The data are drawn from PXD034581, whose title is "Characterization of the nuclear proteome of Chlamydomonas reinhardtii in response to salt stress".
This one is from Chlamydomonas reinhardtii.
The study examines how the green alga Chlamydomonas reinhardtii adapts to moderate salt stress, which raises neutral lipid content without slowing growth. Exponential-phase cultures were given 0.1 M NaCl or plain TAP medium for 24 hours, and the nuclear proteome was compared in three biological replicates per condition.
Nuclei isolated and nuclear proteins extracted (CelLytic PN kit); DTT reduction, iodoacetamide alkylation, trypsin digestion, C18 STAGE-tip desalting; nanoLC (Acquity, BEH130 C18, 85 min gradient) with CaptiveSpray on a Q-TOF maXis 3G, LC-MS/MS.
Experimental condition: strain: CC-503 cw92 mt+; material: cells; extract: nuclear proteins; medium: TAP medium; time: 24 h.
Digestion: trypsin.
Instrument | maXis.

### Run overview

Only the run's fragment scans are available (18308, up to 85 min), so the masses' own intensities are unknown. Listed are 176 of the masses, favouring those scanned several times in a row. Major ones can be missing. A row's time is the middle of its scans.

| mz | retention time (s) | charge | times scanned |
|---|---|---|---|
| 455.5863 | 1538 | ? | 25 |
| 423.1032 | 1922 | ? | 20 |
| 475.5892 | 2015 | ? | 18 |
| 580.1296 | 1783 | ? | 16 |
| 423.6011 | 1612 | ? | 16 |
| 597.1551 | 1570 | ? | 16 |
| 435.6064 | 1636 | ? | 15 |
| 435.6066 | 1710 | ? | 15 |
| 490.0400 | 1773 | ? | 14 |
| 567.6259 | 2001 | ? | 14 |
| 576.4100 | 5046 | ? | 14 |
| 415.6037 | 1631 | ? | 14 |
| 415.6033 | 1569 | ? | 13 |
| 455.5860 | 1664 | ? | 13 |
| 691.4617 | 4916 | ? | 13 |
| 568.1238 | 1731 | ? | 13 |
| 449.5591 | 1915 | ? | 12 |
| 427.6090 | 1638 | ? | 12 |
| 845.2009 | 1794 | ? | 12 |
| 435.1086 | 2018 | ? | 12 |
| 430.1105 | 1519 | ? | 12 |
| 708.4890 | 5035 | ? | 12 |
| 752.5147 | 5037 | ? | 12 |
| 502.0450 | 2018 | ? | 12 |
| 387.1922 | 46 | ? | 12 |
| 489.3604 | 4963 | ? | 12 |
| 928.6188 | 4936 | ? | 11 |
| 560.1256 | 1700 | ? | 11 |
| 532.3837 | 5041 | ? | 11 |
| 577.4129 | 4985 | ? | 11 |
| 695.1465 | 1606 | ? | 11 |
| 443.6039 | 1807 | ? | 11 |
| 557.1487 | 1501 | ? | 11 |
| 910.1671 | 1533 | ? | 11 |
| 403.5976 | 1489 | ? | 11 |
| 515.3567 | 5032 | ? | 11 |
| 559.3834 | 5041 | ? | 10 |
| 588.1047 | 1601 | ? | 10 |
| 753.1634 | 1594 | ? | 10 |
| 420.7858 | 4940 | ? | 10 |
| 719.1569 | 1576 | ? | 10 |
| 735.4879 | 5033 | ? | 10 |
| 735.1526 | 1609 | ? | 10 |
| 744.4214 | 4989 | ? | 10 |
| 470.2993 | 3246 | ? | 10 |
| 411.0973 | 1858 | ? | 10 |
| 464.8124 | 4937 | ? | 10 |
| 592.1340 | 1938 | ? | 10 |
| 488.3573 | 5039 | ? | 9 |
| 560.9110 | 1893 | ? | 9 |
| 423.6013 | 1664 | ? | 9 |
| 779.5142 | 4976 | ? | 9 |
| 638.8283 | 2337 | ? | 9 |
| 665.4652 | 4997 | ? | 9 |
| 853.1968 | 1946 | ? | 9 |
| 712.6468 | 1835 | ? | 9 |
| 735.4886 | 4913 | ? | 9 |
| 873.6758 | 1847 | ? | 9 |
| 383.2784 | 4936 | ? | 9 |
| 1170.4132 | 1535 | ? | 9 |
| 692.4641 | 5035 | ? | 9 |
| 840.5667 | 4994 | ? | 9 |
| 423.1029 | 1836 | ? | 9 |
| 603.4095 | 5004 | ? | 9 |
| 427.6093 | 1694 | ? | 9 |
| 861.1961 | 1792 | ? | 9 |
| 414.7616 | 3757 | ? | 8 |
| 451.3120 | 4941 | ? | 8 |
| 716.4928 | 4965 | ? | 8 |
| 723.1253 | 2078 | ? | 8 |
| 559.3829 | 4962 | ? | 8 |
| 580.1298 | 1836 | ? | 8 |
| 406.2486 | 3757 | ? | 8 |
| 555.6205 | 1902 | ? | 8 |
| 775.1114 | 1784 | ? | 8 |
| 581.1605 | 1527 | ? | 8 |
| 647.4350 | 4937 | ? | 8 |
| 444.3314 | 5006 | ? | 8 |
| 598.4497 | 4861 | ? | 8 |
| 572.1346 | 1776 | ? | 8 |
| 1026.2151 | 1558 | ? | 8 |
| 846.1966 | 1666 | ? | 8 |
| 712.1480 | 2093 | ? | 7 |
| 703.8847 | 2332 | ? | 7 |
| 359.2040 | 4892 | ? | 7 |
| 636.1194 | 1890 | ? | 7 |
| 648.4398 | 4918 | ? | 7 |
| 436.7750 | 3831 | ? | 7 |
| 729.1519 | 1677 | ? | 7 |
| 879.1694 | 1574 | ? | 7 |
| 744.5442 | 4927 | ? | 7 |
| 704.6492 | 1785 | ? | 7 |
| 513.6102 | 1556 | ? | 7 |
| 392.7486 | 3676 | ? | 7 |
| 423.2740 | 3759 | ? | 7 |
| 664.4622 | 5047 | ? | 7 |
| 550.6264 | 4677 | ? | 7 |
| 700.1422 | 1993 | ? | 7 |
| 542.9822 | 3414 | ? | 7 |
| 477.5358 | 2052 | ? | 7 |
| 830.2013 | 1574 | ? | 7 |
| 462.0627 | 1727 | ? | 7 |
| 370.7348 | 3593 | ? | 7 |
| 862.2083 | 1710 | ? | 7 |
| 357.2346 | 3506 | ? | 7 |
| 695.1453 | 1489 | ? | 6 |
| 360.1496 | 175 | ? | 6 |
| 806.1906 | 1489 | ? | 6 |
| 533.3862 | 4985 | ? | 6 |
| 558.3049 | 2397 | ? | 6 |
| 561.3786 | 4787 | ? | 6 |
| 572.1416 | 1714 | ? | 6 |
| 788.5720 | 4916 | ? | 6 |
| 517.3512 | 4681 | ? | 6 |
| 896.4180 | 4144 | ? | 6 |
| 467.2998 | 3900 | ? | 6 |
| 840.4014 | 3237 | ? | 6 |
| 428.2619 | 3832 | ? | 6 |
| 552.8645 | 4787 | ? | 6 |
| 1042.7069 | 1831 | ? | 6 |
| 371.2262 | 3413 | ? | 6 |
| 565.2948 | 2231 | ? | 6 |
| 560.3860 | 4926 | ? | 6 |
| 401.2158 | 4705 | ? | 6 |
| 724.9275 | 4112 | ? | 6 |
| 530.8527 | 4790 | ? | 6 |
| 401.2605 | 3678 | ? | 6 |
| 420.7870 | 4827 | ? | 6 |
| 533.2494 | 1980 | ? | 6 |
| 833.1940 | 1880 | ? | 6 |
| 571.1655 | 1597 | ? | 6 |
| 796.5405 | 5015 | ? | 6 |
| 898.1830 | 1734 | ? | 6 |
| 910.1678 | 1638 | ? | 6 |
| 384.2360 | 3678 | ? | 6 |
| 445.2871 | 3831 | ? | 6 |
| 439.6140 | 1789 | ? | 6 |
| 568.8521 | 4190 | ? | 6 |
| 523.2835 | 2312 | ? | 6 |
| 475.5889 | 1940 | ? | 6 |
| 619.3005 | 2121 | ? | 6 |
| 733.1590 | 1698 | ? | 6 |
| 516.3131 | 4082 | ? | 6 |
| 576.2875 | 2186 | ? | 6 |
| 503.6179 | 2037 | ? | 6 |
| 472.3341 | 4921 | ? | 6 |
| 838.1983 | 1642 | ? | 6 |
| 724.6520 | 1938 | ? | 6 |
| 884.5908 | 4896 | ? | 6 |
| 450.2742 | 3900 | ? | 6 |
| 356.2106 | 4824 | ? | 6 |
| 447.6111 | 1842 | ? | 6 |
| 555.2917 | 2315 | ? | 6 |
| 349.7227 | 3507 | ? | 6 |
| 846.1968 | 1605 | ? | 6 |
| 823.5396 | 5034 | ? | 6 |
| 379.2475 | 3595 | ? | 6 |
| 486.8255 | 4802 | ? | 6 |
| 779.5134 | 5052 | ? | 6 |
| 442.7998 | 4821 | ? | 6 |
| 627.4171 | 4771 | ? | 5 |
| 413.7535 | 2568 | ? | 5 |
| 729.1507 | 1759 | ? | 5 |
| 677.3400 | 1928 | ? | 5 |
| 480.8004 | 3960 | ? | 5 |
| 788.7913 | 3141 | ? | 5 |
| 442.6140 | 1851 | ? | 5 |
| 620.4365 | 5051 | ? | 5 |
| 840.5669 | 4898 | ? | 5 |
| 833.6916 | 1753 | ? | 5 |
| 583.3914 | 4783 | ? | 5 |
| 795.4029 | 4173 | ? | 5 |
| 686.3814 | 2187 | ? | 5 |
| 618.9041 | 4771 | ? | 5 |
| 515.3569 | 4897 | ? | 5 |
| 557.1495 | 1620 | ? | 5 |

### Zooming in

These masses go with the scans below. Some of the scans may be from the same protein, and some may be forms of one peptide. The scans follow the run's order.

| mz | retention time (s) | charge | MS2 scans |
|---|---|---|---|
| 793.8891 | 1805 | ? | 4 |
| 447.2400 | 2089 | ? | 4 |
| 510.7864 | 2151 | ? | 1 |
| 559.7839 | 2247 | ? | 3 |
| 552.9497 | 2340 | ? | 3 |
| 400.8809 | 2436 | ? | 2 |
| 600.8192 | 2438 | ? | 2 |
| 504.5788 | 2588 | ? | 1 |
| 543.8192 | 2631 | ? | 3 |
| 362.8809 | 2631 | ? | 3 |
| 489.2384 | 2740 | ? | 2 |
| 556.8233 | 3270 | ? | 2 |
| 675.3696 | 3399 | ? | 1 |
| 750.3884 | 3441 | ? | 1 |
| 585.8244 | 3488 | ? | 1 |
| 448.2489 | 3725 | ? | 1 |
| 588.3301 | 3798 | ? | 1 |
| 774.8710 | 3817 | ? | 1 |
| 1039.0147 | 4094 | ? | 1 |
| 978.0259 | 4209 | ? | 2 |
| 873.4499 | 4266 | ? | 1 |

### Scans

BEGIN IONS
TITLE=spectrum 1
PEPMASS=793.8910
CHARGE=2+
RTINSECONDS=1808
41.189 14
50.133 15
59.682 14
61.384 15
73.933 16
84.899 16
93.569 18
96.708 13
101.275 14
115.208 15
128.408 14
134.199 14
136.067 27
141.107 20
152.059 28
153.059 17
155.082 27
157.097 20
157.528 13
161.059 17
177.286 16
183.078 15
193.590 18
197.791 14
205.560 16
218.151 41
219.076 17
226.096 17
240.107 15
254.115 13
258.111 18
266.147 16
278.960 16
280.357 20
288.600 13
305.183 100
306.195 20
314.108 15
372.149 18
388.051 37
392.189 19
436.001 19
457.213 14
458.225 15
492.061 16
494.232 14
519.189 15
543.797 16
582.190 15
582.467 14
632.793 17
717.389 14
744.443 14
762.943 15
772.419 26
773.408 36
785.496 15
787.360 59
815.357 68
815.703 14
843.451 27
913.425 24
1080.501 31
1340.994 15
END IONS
Top candidate: (+42.01)-SQAGDRSAPPATTSAK, very low
Peak labels: y2+ = 218.15; b2+ = 258.11; y3+ = 305.18; internal-QAGD = 372.15; internal-PATTS = 458.23; y11++ = 543.80; b13-H2O++ = 632.79; y8+ = 772.42; b8+ = 815.36; y9+ = 843.45; b11+ = 1080.50

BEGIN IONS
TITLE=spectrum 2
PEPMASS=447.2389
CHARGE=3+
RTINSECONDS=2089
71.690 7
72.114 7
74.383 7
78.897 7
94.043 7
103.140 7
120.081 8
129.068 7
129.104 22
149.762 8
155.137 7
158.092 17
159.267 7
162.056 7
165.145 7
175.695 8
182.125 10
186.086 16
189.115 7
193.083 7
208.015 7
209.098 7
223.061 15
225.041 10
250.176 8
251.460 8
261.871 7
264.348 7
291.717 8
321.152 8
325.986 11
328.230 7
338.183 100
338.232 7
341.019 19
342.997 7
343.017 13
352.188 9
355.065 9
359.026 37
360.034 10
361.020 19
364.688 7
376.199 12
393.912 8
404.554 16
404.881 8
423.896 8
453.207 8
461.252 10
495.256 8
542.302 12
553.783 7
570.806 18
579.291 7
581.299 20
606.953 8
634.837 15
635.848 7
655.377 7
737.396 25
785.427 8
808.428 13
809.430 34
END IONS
Top candidate: AGAGFKAGVKDYR, high
Peak labels: imm. F = 120.08; b2+ = 129.07; y1-NH3+ = 158.09; internal-GAG = 186.09; y2-NH3+ = 321.15; y2+ = 338.18; y11+++ = 404.55; y3+ = 453.21; y9++ = 542.30; y10++ = 570.81; y4+ = 581.30; y12++ = 634.84; y6+ = 737.40; y7+ = 808.43

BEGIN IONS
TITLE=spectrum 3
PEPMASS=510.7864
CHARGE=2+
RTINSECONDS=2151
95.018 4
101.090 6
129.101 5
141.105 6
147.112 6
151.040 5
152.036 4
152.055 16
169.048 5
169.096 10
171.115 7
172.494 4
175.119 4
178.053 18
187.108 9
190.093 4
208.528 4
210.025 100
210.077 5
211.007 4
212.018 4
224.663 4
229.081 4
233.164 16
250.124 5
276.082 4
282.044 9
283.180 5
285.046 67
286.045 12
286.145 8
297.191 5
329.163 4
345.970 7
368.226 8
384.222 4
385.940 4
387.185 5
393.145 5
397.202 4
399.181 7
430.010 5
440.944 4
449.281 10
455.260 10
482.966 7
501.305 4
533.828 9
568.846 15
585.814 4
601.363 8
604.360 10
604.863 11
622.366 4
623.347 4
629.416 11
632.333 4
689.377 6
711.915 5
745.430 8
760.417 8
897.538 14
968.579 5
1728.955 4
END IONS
Top candidate: FLAGKVEEK, low
Peak labels: y1-H2O+ = 129.10; y1+ = 147.11; a2+ = 233.16; y3-H2O+ = 387.19; y6+ = 689.38; b7+ = 745.43; y7+ = 760.42

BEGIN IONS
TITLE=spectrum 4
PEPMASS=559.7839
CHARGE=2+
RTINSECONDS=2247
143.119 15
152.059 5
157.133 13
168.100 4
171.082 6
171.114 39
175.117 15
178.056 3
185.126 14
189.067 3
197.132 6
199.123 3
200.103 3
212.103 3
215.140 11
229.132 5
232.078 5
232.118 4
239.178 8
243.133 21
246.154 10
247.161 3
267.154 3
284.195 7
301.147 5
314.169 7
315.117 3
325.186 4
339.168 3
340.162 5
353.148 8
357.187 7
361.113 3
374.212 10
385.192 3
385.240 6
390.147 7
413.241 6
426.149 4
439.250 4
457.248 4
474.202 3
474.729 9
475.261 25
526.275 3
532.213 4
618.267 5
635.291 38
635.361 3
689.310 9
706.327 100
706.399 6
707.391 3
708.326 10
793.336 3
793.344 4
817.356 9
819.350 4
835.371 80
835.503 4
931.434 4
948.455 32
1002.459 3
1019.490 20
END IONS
Top candidate: VALEAC(+57.02)TQAR, high
Peak labels: a2+ = 143.12; internal-AL-CO = 157.13; b2+ = 171.11; y1+ = 175.12; internal-AL = 185.13; internal-QA = 200.10; internal-LE-CO = 215.14; y2-NH3+ = 229.13; internal-LE = 243.13; y2+ = 246.15; b3+ = 284.20; internal-TQA = 301.15; internal-ALE = 314.17; y3-NH3+ = 357.19; internal-EAC(+57.02) = 361.11; y3+ = 374.21; a4+ = 385.24; b4+ = 413.24; y4-H2O+ = 457.25; internal-LEAC(+57.02) = 474.20; y8++ = 474.73; y4+ = 475.26; y5-NH3+ = 618.27; y5+ = 635.29; y6-NH3+ = 689.31; y6+ = 706.33; y7-H2O+ = 817.36; y7+ = 835.37; y8-NH3+ = 931.43; y8+ = 948.46; y9-NH3+ = 1002.46; y9+ = 1019.49

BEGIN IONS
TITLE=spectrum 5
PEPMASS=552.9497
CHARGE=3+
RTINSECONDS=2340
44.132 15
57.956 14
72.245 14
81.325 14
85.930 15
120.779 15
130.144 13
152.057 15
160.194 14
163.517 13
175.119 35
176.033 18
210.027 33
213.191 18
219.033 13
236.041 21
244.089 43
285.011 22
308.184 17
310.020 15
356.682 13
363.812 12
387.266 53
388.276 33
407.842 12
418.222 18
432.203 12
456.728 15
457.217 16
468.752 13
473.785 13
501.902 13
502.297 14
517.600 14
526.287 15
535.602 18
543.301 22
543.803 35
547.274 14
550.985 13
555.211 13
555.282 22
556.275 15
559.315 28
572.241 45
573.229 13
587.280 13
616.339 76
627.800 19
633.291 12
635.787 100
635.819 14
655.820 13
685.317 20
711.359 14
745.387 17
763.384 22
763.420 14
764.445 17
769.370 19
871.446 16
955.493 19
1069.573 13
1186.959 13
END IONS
Top candidate: NEGRDLAREGGDVIR, high
Peak labels: y1+ = 175.12; b2+ = 244.09; y3+ = 387.27; b8++ = 456.73; b4+ = 457.22; y4+ = 502.30; y10++ = 543.30; p-NH3+++ = 547.27; b5-NH3+ = 555.21; y5+ = 559.32; b5+ = 572.24; y6+ = 616.34; b12++ = 635.79; b6+ = 685.32; y7+ = 745.39; y14-NH3++ = 763.38; y9-NH3+ = 955.49

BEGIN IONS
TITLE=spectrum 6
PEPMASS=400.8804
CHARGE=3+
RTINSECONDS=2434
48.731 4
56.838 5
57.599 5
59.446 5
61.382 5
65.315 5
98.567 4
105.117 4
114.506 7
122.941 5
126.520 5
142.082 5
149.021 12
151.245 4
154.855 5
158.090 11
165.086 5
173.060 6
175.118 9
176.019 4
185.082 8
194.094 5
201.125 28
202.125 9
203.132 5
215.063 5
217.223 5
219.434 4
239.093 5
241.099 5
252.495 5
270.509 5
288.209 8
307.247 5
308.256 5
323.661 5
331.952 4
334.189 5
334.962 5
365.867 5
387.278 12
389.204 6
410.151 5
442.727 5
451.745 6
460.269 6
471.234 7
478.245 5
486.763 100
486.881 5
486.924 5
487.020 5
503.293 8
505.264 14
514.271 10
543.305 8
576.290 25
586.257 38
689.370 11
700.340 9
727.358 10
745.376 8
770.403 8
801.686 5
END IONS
Relative to scan 5, the neutral mass is about 456.21 Da lighter. Recurring here: that scan's y1+, y7+ and y10++.
Top candidate: DLAREGGDVIR, high
Peak labels: y1-NH3+ = 158.09; y1+ = 175.12; a2+ = 201.13; y2+ = 288.21; y3+ = 387.28; y8-NH3++ = 442.73; y9-NH3++ = 478.25; y9++ = 486.76; y10++ = 543.31; y7+ = 745.38

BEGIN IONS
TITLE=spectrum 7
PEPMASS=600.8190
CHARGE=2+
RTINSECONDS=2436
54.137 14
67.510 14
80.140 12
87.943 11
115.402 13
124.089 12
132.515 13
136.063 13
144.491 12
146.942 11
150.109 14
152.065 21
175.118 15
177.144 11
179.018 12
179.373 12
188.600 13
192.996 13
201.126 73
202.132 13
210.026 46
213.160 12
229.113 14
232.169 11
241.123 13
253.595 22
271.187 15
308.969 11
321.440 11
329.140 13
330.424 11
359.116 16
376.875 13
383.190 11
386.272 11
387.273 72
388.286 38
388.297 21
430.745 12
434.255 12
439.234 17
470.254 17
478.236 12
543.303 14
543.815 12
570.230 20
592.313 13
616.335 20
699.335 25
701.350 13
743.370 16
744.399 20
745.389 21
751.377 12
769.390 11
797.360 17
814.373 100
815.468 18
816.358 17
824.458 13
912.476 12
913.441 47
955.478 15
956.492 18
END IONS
The same neutral mass as scan 6, at another charge and at about the same time. Shared peaks include scan 6's y1+, y3+, y7+ and y10++.
Top candidate: DLAREGGDVIR, high
Peak labels: y1+ = 175.12; a2+ = 201.13; y3+ = 387.27; b4-NH3+ = 439.23; y10++ = 543.30; p-NH3++ = 592.31; y6+ = 616.34; b7+ = 699.34; y7+ = 745.39; b8+ = 814.37; b9+ = 913.44; y9-NH3+ = 955.48

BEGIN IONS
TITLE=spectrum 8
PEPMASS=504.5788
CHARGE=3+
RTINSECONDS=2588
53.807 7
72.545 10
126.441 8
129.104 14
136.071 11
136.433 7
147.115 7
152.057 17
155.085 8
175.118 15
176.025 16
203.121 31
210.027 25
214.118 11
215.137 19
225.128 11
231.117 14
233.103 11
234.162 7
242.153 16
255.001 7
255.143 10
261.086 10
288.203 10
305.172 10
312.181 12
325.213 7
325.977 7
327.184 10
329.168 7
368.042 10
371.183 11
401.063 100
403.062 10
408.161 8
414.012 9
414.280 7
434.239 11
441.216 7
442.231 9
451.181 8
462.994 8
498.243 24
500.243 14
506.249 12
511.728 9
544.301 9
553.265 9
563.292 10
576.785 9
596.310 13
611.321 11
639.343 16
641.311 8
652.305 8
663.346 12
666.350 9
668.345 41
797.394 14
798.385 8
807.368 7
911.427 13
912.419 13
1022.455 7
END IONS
Top candidate: VMEIQNEGLGEHR, high
Peak labels: y1+ = 175.12; a2+ = 203.12; b2+ = 231.12; y2+ = 312.18; y3+ = 441.22; y4+ = 498.24; y9-NH3++ = 511.73; y10++ = 576.79; y5+ = 611.32; y11++ = 641.31; y6+ = 668.35; y7+ = 797.39; y8+ = 911.43; y9-NH3+ = 1022.46

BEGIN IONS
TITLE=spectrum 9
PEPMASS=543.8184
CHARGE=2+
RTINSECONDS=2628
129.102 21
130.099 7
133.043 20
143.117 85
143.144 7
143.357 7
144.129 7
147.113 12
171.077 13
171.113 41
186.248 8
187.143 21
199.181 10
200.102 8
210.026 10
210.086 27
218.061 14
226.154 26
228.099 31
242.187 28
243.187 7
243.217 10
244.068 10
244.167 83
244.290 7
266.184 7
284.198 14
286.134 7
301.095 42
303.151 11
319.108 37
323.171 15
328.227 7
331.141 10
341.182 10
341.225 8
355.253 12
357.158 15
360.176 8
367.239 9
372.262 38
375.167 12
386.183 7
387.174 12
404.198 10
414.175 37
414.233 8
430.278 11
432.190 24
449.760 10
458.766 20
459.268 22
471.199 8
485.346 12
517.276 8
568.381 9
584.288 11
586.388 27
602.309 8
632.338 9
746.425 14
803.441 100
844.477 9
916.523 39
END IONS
Top candidate: GLLGC(+57.02)TIKPK, high
Peak labels: y1-H2O+ = 129.10; imm. C(cam) = 133.04; a2+ = 143.12; y1+ = 147.11; b2+ = 171.11; internal-GC(+57.02) = 218.06; y2-H2O+ = 226.15; internal-IK = 242.19; y2+ = 244.17; b3-H2O+ = 266.18; b3+ = 284.20; internal-GC(+57.02)T-H2O = 301.10; internal-GC(+57.02)T = 319.11; b4+ = 341.23; y3+ = 372.26; internal-LGC(+57.02)T = 432.19; y8-H2O++ = 449.76; y8++ = 458.77; y8++ 13C = 459.27; y4+ = 485.35; y5-H2O+ = 568.38; b6-H2O+ = 584.29; y5+ = 586.39; y6+ = 746.43; y7+ = 803.44; y8+ = 916.52

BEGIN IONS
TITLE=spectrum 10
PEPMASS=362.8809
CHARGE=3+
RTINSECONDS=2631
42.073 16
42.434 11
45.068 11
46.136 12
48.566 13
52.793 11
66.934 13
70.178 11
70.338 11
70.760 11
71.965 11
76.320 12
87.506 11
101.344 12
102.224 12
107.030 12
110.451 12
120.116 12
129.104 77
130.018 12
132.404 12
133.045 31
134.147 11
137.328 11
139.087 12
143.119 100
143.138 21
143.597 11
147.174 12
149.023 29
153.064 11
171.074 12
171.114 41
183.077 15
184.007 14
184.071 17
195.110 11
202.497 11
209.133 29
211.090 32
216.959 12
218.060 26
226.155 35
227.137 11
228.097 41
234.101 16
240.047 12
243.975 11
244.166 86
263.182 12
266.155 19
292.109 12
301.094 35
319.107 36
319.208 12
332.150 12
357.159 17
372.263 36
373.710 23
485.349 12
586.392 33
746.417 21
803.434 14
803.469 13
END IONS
Same neutral mass as scan 9, at another charge and at about the same time. The peaks in common include that scan's b2+, y2+, y3+, y4+, y5+, y6+ and y7+.
Top candidate: GLLGC(+57.02)TIKPK, high
Peak labels: a2+ = 143.12; b2+ = 171.11; y2-H2O+ = 226.16; y2-NH3+ = 227.14; y2+ = 244.17; internal-GC(+57.02)T-H2O = 301.09; internal-GC(+57.02)T = 319.11; y3+ = 372.26; y6++ = 373.71; y4+ = 485.35; y5+ = 586.39; y6+ = 746.42; y7+ = 803.43

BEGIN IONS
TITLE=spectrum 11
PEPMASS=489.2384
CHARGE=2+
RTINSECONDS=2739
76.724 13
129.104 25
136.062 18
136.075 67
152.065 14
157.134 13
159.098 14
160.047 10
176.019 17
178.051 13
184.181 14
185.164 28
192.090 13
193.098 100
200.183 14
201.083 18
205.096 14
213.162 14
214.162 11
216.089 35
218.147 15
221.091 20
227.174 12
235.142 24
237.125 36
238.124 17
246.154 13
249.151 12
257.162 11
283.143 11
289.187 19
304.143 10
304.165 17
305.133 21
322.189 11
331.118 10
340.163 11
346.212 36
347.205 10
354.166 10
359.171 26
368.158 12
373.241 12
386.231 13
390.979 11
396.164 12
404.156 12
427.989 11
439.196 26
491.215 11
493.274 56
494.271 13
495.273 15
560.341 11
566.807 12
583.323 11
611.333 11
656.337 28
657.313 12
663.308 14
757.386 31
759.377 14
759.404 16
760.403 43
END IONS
Top candidate: GYTYFGAAK, high
Peak labels: imm. Y = 136.08; a2+ = 193.10; y2+ = 218.15; b2+ = 221.09; y3+ = 289.19; y4+ = 346.21; internal-YFG = 368.16; internal-YFGA = 439.20; y5+ = 493.27; y6+ = 656.34; y7+ = 757.39

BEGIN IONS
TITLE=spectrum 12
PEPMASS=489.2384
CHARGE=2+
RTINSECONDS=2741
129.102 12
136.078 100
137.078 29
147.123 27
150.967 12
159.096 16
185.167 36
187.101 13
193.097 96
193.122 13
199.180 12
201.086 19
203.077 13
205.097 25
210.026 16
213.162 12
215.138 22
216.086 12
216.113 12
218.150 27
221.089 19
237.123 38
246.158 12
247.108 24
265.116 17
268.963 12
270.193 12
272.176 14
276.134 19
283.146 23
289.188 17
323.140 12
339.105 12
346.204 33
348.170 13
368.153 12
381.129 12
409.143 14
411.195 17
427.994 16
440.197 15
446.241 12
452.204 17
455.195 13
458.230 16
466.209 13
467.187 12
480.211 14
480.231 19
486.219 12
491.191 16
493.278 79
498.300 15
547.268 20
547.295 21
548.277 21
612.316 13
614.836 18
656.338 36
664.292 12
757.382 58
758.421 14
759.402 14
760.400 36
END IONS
The same precursor as scan 11 and at about the same time. Recurring here: scan 11's b2+, y2+, y3+, y4+, y5+, y6+ and y7+.
Top candidate: GYTYFGAAK, high
Peak labels: y1-H2O+ = 129.10; imm. Y = 136.08; a2+ = 193.10; y2+ = 218.15; b2+ = 221.09; internal-FGA = 276.13; y3+ = 289.19; y4+ = 346.20; b4-H2O+ = 467.19; p-H2O++ = 480.23; y5+ = 493.28; y6+ = 656.34; y7+ = 757.38

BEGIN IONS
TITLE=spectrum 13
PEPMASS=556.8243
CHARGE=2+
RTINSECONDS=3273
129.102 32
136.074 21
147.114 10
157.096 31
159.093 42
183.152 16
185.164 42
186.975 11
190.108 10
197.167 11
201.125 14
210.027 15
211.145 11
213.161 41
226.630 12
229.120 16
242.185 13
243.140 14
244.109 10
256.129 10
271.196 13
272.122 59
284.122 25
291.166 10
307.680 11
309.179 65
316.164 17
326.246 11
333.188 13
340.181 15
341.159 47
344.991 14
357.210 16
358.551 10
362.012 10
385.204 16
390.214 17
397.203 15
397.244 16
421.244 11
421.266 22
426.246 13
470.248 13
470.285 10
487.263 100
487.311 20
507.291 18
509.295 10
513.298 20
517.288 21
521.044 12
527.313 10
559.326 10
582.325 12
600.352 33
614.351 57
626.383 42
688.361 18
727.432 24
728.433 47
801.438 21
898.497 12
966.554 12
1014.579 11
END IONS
Top candidate: VGDIKLPGWK, high
Peak labels: a2+ = 129.10; y1+ = 147.11; b2+ = 157.10; imm. W = 159.09; b3+ = 272.12; y2-NH3+ = 316.16; y2+ = 333.19; internal-PGW = 341.16; a4+ = 357.21; b4+ = 385.20; y3+ = 390.21; y7++ = 421.27; y4-NH3+ = 470.25; y4+ = 487.26; y9++ = 507.29; b5+ = 513.30; y5+ = 600.35; b6+ = 626.38; y6+ = 728.43; b9+ = 966.55

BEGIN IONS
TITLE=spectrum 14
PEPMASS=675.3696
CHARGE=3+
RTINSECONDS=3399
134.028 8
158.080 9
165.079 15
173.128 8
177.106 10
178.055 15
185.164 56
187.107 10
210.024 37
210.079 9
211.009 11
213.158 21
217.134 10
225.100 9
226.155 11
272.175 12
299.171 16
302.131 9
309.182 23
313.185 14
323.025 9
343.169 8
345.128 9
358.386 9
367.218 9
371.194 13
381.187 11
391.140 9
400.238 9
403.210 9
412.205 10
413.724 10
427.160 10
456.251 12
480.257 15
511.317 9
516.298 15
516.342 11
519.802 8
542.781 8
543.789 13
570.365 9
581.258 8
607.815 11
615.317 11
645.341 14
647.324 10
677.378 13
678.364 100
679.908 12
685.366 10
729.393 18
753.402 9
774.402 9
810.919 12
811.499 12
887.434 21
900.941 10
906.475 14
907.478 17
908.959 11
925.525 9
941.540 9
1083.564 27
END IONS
Top candidate: VLPSKTAIMPVNQELMPR, high
Peak labels: a2+ = 185.16; b2+ = 213.16; y2+ = 272.18; internal-PSK = 313.19; internal-QEL = 371.19; y3+ = 403.21; y4+ = 516.30; b10++ = 519.80; y10++ = 607.82; y5+ = 645.34; y7+ = 887.43; y16++ = 906.48; b9+ = 941.54; y9+ = 1083.56

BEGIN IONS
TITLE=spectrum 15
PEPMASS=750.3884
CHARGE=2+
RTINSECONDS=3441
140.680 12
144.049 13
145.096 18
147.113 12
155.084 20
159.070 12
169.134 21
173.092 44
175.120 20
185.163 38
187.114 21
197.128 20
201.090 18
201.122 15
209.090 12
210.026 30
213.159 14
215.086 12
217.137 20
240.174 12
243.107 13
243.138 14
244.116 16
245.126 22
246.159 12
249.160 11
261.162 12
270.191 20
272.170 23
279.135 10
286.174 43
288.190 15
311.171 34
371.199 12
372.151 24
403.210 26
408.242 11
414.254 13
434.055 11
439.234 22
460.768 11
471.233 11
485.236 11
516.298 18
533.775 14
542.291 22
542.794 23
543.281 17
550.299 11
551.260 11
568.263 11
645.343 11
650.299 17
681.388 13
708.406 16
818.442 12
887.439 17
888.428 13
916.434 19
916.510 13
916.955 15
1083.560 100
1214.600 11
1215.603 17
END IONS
Relative to scan 14, this peptide measures about 524.32 Da lighter. Shared peaks include scan 14's y2+, y3+, y4+, y5+, y7+ and y9+.
Top candidate: TAIMPVNQELMPR, high
Peak labels: a2+ = 145.10; b2-H2O+ = 155.08; b2+ = 173.09; y1+ = 175.12; y2+ = 272.17; b3+ = 286.17; internal-PVN = 311.17; internal-NQE = 372.15; y3+ = 403.21; y8-NH3++ = 485.24; y4+ = 516.30; y9-NH3++ = 533.78; y9++ = 542.29; y9++ 13C = 542.79; y5+ = 645.34; y7+ = 887.44; y9+ = 1083.56; y10+ = 1214.60

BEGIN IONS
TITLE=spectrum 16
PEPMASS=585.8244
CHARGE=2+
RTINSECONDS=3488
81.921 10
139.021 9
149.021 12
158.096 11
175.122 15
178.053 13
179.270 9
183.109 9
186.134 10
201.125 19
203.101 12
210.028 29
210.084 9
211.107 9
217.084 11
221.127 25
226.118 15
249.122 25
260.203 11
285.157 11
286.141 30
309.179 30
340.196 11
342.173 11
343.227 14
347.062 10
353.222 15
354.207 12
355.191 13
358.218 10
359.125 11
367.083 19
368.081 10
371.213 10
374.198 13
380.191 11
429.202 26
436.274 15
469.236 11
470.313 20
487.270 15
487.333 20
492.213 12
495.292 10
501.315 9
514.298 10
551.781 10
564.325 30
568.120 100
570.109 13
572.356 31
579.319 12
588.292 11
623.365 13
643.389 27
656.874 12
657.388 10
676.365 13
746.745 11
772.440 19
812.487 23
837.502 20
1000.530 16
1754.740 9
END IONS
Top candidate: VADLEAALAAAR, fairly high
Peak labels: y1-NH3+ = 158.10; y1+ = 175.12; b3+ = 286.14; y4-NH3+ = 371.21; y5+ = 501.32; y6+ = 572.36; y7+ = 643.39; y8+ = 772.44; y10+ = 1000.53

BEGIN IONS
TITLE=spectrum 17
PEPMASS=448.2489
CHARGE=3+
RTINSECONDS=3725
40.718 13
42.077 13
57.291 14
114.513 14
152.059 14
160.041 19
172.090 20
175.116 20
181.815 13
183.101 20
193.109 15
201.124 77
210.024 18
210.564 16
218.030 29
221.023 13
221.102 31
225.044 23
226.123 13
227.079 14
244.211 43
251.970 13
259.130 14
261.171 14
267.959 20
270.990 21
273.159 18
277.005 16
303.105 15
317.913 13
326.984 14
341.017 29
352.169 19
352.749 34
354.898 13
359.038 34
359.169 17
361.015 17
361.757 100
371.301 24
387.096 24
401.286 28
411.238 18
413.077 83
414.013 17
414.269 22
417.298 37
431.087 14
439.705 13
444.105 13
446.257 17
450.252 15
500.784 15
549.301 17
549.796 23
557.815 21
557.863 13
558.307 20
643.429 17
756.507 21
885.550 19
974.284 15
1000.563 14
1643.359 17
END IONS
Top candidate: DLNDEINKLIR, high
Peak labels: y1+ = 175.12; a2+ = 201.12; y3+ = 401.29; y8++ = 500.78; y9-NH3++ = 549.30; y9++ = 557.82; y5+ = 643.43; y6+ = 756.51; y7+ = 885.55; y8+ = 1000.56

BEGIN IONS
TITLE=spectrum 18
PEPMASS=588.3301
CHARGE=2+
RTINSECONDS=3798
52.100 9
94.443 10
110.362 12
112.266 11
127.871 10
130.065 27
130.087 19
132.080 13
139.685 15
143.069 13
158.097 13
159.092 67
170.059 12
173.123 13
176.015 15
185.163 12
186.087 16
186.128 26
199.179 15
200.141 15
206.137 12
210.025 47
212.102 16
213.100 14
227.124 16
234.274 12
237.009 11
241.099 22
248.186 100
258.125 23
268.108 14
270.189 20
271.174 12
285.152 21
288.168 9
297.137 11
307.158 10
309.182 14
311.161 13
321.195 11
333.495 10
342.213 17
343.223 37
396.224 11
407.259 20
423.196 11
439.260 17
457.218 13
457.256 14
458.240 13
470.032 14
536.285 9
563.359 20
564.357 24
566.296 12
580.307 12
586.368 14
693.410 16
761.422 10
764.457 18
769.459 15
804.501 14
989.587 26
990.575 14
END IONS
Top candidate: WANIQGVFLK, high
Peak labels: y1-NH3+ = 130.09; imm. W = 159.09; b2+ = 258.13; y5+ = 563.36; y7+ = 804.50; y9+ = 989.59

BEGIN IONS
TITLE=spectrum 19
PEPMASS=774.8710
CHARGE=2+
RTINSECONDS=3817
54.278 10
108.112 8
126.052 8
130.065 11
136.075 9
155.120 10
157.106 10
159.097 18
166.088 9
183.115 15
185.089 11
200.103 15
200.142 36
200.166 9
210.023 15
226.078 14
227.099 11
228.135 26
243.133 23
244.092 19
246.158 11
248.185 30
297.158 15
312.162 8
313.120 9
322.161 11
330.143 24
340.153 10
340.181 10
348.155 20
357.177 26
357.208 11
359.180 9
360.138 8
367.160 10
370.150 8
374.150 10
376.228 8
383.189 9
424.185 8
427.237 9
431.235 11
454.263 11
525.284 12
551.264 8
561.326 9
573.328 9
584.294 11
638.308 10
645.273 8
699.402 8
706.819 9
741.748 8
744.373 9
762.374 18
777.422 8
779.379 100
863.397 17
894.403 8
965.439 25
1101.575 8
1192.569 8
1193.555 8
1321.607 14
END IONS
Top candidate: NLENLADPSYWAR, high
Peak labels: imm. Y = 136.08; y1-H2O+ = 157.11; a2+ = 200.14; b2+ = 228.14; y2+ = 246.16; internal-PSY-H2O = 330.14; b3-NH3+ = 340.15; internal-PSY = 348.16; b3+ = 357.18; b5+ = 584.29; b6-NH3+ = 638.31; y6+ = 779.38; y7+ = 894.40; y8+ = 965.44; y10+ = 1192.57; y11+ = 1321.61

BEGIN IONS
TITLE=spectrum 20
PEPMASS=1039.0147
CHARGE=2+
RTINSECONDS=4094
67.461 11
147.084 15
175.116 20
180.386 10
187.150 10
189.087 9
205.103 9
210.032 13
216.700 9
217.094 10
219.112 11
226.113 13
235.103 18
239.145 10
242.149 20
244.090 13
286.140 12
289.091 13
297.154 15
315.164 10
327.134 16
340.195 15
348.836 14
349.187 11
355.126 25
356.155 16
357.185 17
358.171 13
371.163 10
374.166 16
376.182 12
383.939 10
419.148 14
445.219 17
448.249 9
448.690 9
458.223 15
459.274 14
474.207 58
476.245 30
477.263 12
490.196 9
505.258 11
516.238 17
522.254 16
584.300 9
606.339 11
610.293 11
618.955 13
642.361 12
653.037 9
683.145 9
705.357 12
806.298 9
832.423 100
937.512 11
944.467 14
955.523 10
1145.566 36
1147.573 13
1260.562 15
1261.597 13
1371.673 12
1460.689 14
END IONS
Top candidate: LQDFLSIDPTDPEFGQVR, fairly high
Peak labels: y1+ = 175.12; b2+ = 242.15; internal-PEF = 374.17; internal-DFL = 376.18; y4+ = 459.27; y9-NH3++ = 516.24; y5+ = 606.34; y7+ = 832.42; y10+ = 1145.57; y11+ = 1260.56; y13+ = 1460.69

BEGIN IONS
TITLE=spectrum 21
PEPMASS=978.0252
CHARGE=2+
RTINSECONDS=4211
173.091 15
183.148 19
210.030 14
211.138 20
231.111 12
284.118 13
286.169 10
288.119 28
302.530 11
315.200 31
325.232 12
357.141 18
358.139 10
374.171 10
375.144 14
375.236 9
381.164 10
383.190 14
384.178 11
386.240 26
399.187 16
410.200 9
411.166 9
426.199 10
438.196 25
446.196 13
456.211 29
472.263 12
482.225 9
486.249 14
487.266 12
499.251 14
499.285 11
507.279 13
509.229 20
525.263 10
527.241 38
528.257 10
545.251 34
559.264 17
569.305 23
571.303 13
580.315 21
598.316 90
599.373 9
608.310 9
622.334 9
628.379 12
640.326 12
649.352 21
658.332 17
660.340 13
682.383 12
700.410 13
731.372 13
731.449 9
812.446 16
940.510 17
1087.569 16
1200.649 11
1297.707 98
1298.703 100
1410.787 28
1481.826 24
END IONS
Top candidate: TADSVALPIFQTLPDAPAK, high
Peak labels: b2+ = 173.09; b3+ = 288.12; y3+ = 315.20; b4-H2O+ = 357.14; b4+ = 375.14; y4+ = 386.24; b5-H2O+ = 456.21; b6-H2O+ = 527.24; b6+ = 545.25; y6+ = 598.32; b7-H2O+ = 640.33; y12++ = 649.35; b7+ = 658.33; y8+ = 812.45; y9+ = 940.51; y10+ = 1087.57; y11+ = 1200.65; y12+ = 1297.71; y12+ 13C = 1298.70; y13+ = 1410.79; y14+ = 1481.83

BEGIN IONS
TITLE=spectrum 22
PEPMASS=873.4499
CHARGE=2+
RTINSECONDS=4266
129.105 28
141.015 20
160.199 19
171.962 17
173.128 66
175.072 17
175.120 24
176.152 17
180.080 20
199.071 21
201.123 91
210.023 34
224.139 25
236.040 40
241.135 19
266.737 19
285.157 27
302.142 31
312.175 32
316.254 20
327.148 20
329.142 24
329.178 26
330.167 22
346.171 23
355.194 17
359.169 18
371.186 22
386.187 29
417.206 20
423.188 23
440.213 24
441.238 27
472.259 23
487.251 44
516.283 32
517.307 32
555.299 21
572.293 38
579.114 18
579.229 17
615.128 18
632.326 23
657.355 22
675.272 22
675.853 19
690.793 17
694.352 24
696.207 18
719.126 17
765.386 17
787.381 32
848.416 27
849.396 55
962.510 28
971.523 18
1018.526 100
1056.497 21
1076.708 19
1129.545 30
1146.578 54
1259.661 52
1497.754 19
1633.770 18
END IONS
Top candidate: SLASQLQGLSEDLASAR, high
Peak labels: a2+ = 173.13; y1+ = 175.12; b2+ = 201.12; internal-LSE = 330.17; b5+ = 487.25; y5+ = 517.31; y6+ = 632.33; y13++ = 694.35; y8+ = 848.42; y10+ = 1018.53; y11-NH3+ = 1129.55; y11+ = 1146.58; y12+ = 1259.66

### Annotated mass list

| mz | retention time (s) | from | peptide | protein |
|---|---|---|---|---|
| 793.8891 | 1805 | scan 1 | (+42.01)-SQAGDRSAPPATTSAK (only a guess) | Ribosomal protein L1 (A8I645), if the peptide is right |
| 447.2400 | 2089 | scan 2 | AGAGFKAGVKDYR | rbcL |
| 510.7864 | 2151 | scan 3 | FLAGKVEEK (uncertain) | Pre-mRNA-splicing factor ISY1 (A8IC04), if the peptide is right |
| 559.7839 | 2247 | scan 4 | VALEAC(+57.02)TQAR | rbcL |
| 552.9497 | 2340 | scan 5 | NEGRDLAREGGDVIR | rbcL |
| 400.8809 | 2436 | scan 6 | DLAREGGDVIR | rbcL |
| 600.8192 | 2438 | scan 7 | DLAREGGDVIR | rbcL |
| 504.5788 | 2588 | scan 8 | VMEIQNEGLGEHR | Pre-mRNA-splicing factor ISY1 (A8IC04) |
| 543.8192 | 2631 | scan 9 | GLLGC(+57.02)TIKPK | rbcL |
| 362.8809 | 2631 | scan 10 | GLLGC(+57.02)TIKPK | rbcL |
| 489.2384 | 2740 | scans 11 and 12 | GYTYFGAAK | Pre-mRNA-splicing factor ISY1 (A8IC04) |
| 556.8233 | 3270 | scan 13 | VGDIKLPGWK | Ribosomal protein L1 (A8I645) |
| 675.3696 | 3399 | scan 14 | VLPSKTAIMPVNQELMPR | RRM domain-containing protein (A8IIL8) |
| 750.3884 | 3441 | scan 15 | TAIMPVNQELMPR | RRM domain-containing protein (A8IIL8) |
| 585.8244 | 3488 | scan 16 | VADLEAALAAAR | Uncharacterized protein (A0A2K3E2H9) |
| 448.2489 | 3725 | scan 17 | DLNDEINKLIR | Pre-mRNA-splicing factor ISY1 (A8IC04) |
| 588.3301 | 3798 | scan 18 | WANIQGVFLK | Ribosomal protein L1 (A8I645) |
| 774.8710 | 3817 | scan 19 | NLENLADPSYWAR | Phytanoyl-CoA dioxygenase (A0A2K3D9R7) |
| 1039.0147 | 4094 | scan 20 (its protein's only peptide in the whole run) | LQDFLSIDPTDPEFGQVR | SNF2 super family (A0A2K3CSQ1) (rests on one peptide) |
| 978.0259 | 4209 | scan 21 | TADSVALPIFQTLPDAPAK | Ribosomal protein L1 (A8I645) |
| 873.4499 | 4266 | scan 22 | SLASQLQGLSEDLASAR | Uncharacterized protein (A0A2K3E2H9) |

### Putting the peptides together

- Scans 2, 4, 5, 6, 7, 9 and 10: 5 peptides of Ribulose bisphosphate carboxylase large chain (rbcL, P00877). These scans cover residues 9-21, 168-177 and 422-446 of its 475 residues.
- Scans 8, 11, 12 and 17: 3 peptides of Pre-mRNA-splicing factor ISY1 (CHLRE_10g427150v5, A8IC04). These scans cover residues 58-70, 73-83 and 124-132 of its 276 residues. Scan 3 may belong here too.
- Scans 13, 18 and 21: 3 peptides of Ribosomal protein L1 (CHLRE_07g314100v5, A8I645). These scans cover residues 18-27 and 243-271 of its 286 residues. Scan 1 may belong here too.
- Scans 14 and 15: 2 peptides of RRM domain-containing protein (CHLRE_10g439700v5, A8IIL8). These scans cover residues 265-282 of its 464 residues.
- Scans 16 and 22: 2 peptides of Uncharacterized protein (CHLRE_02g104150v5, A0A2K3E2H9). These scans cover residues 776-792 and 1294-1305 of its 2349 residues.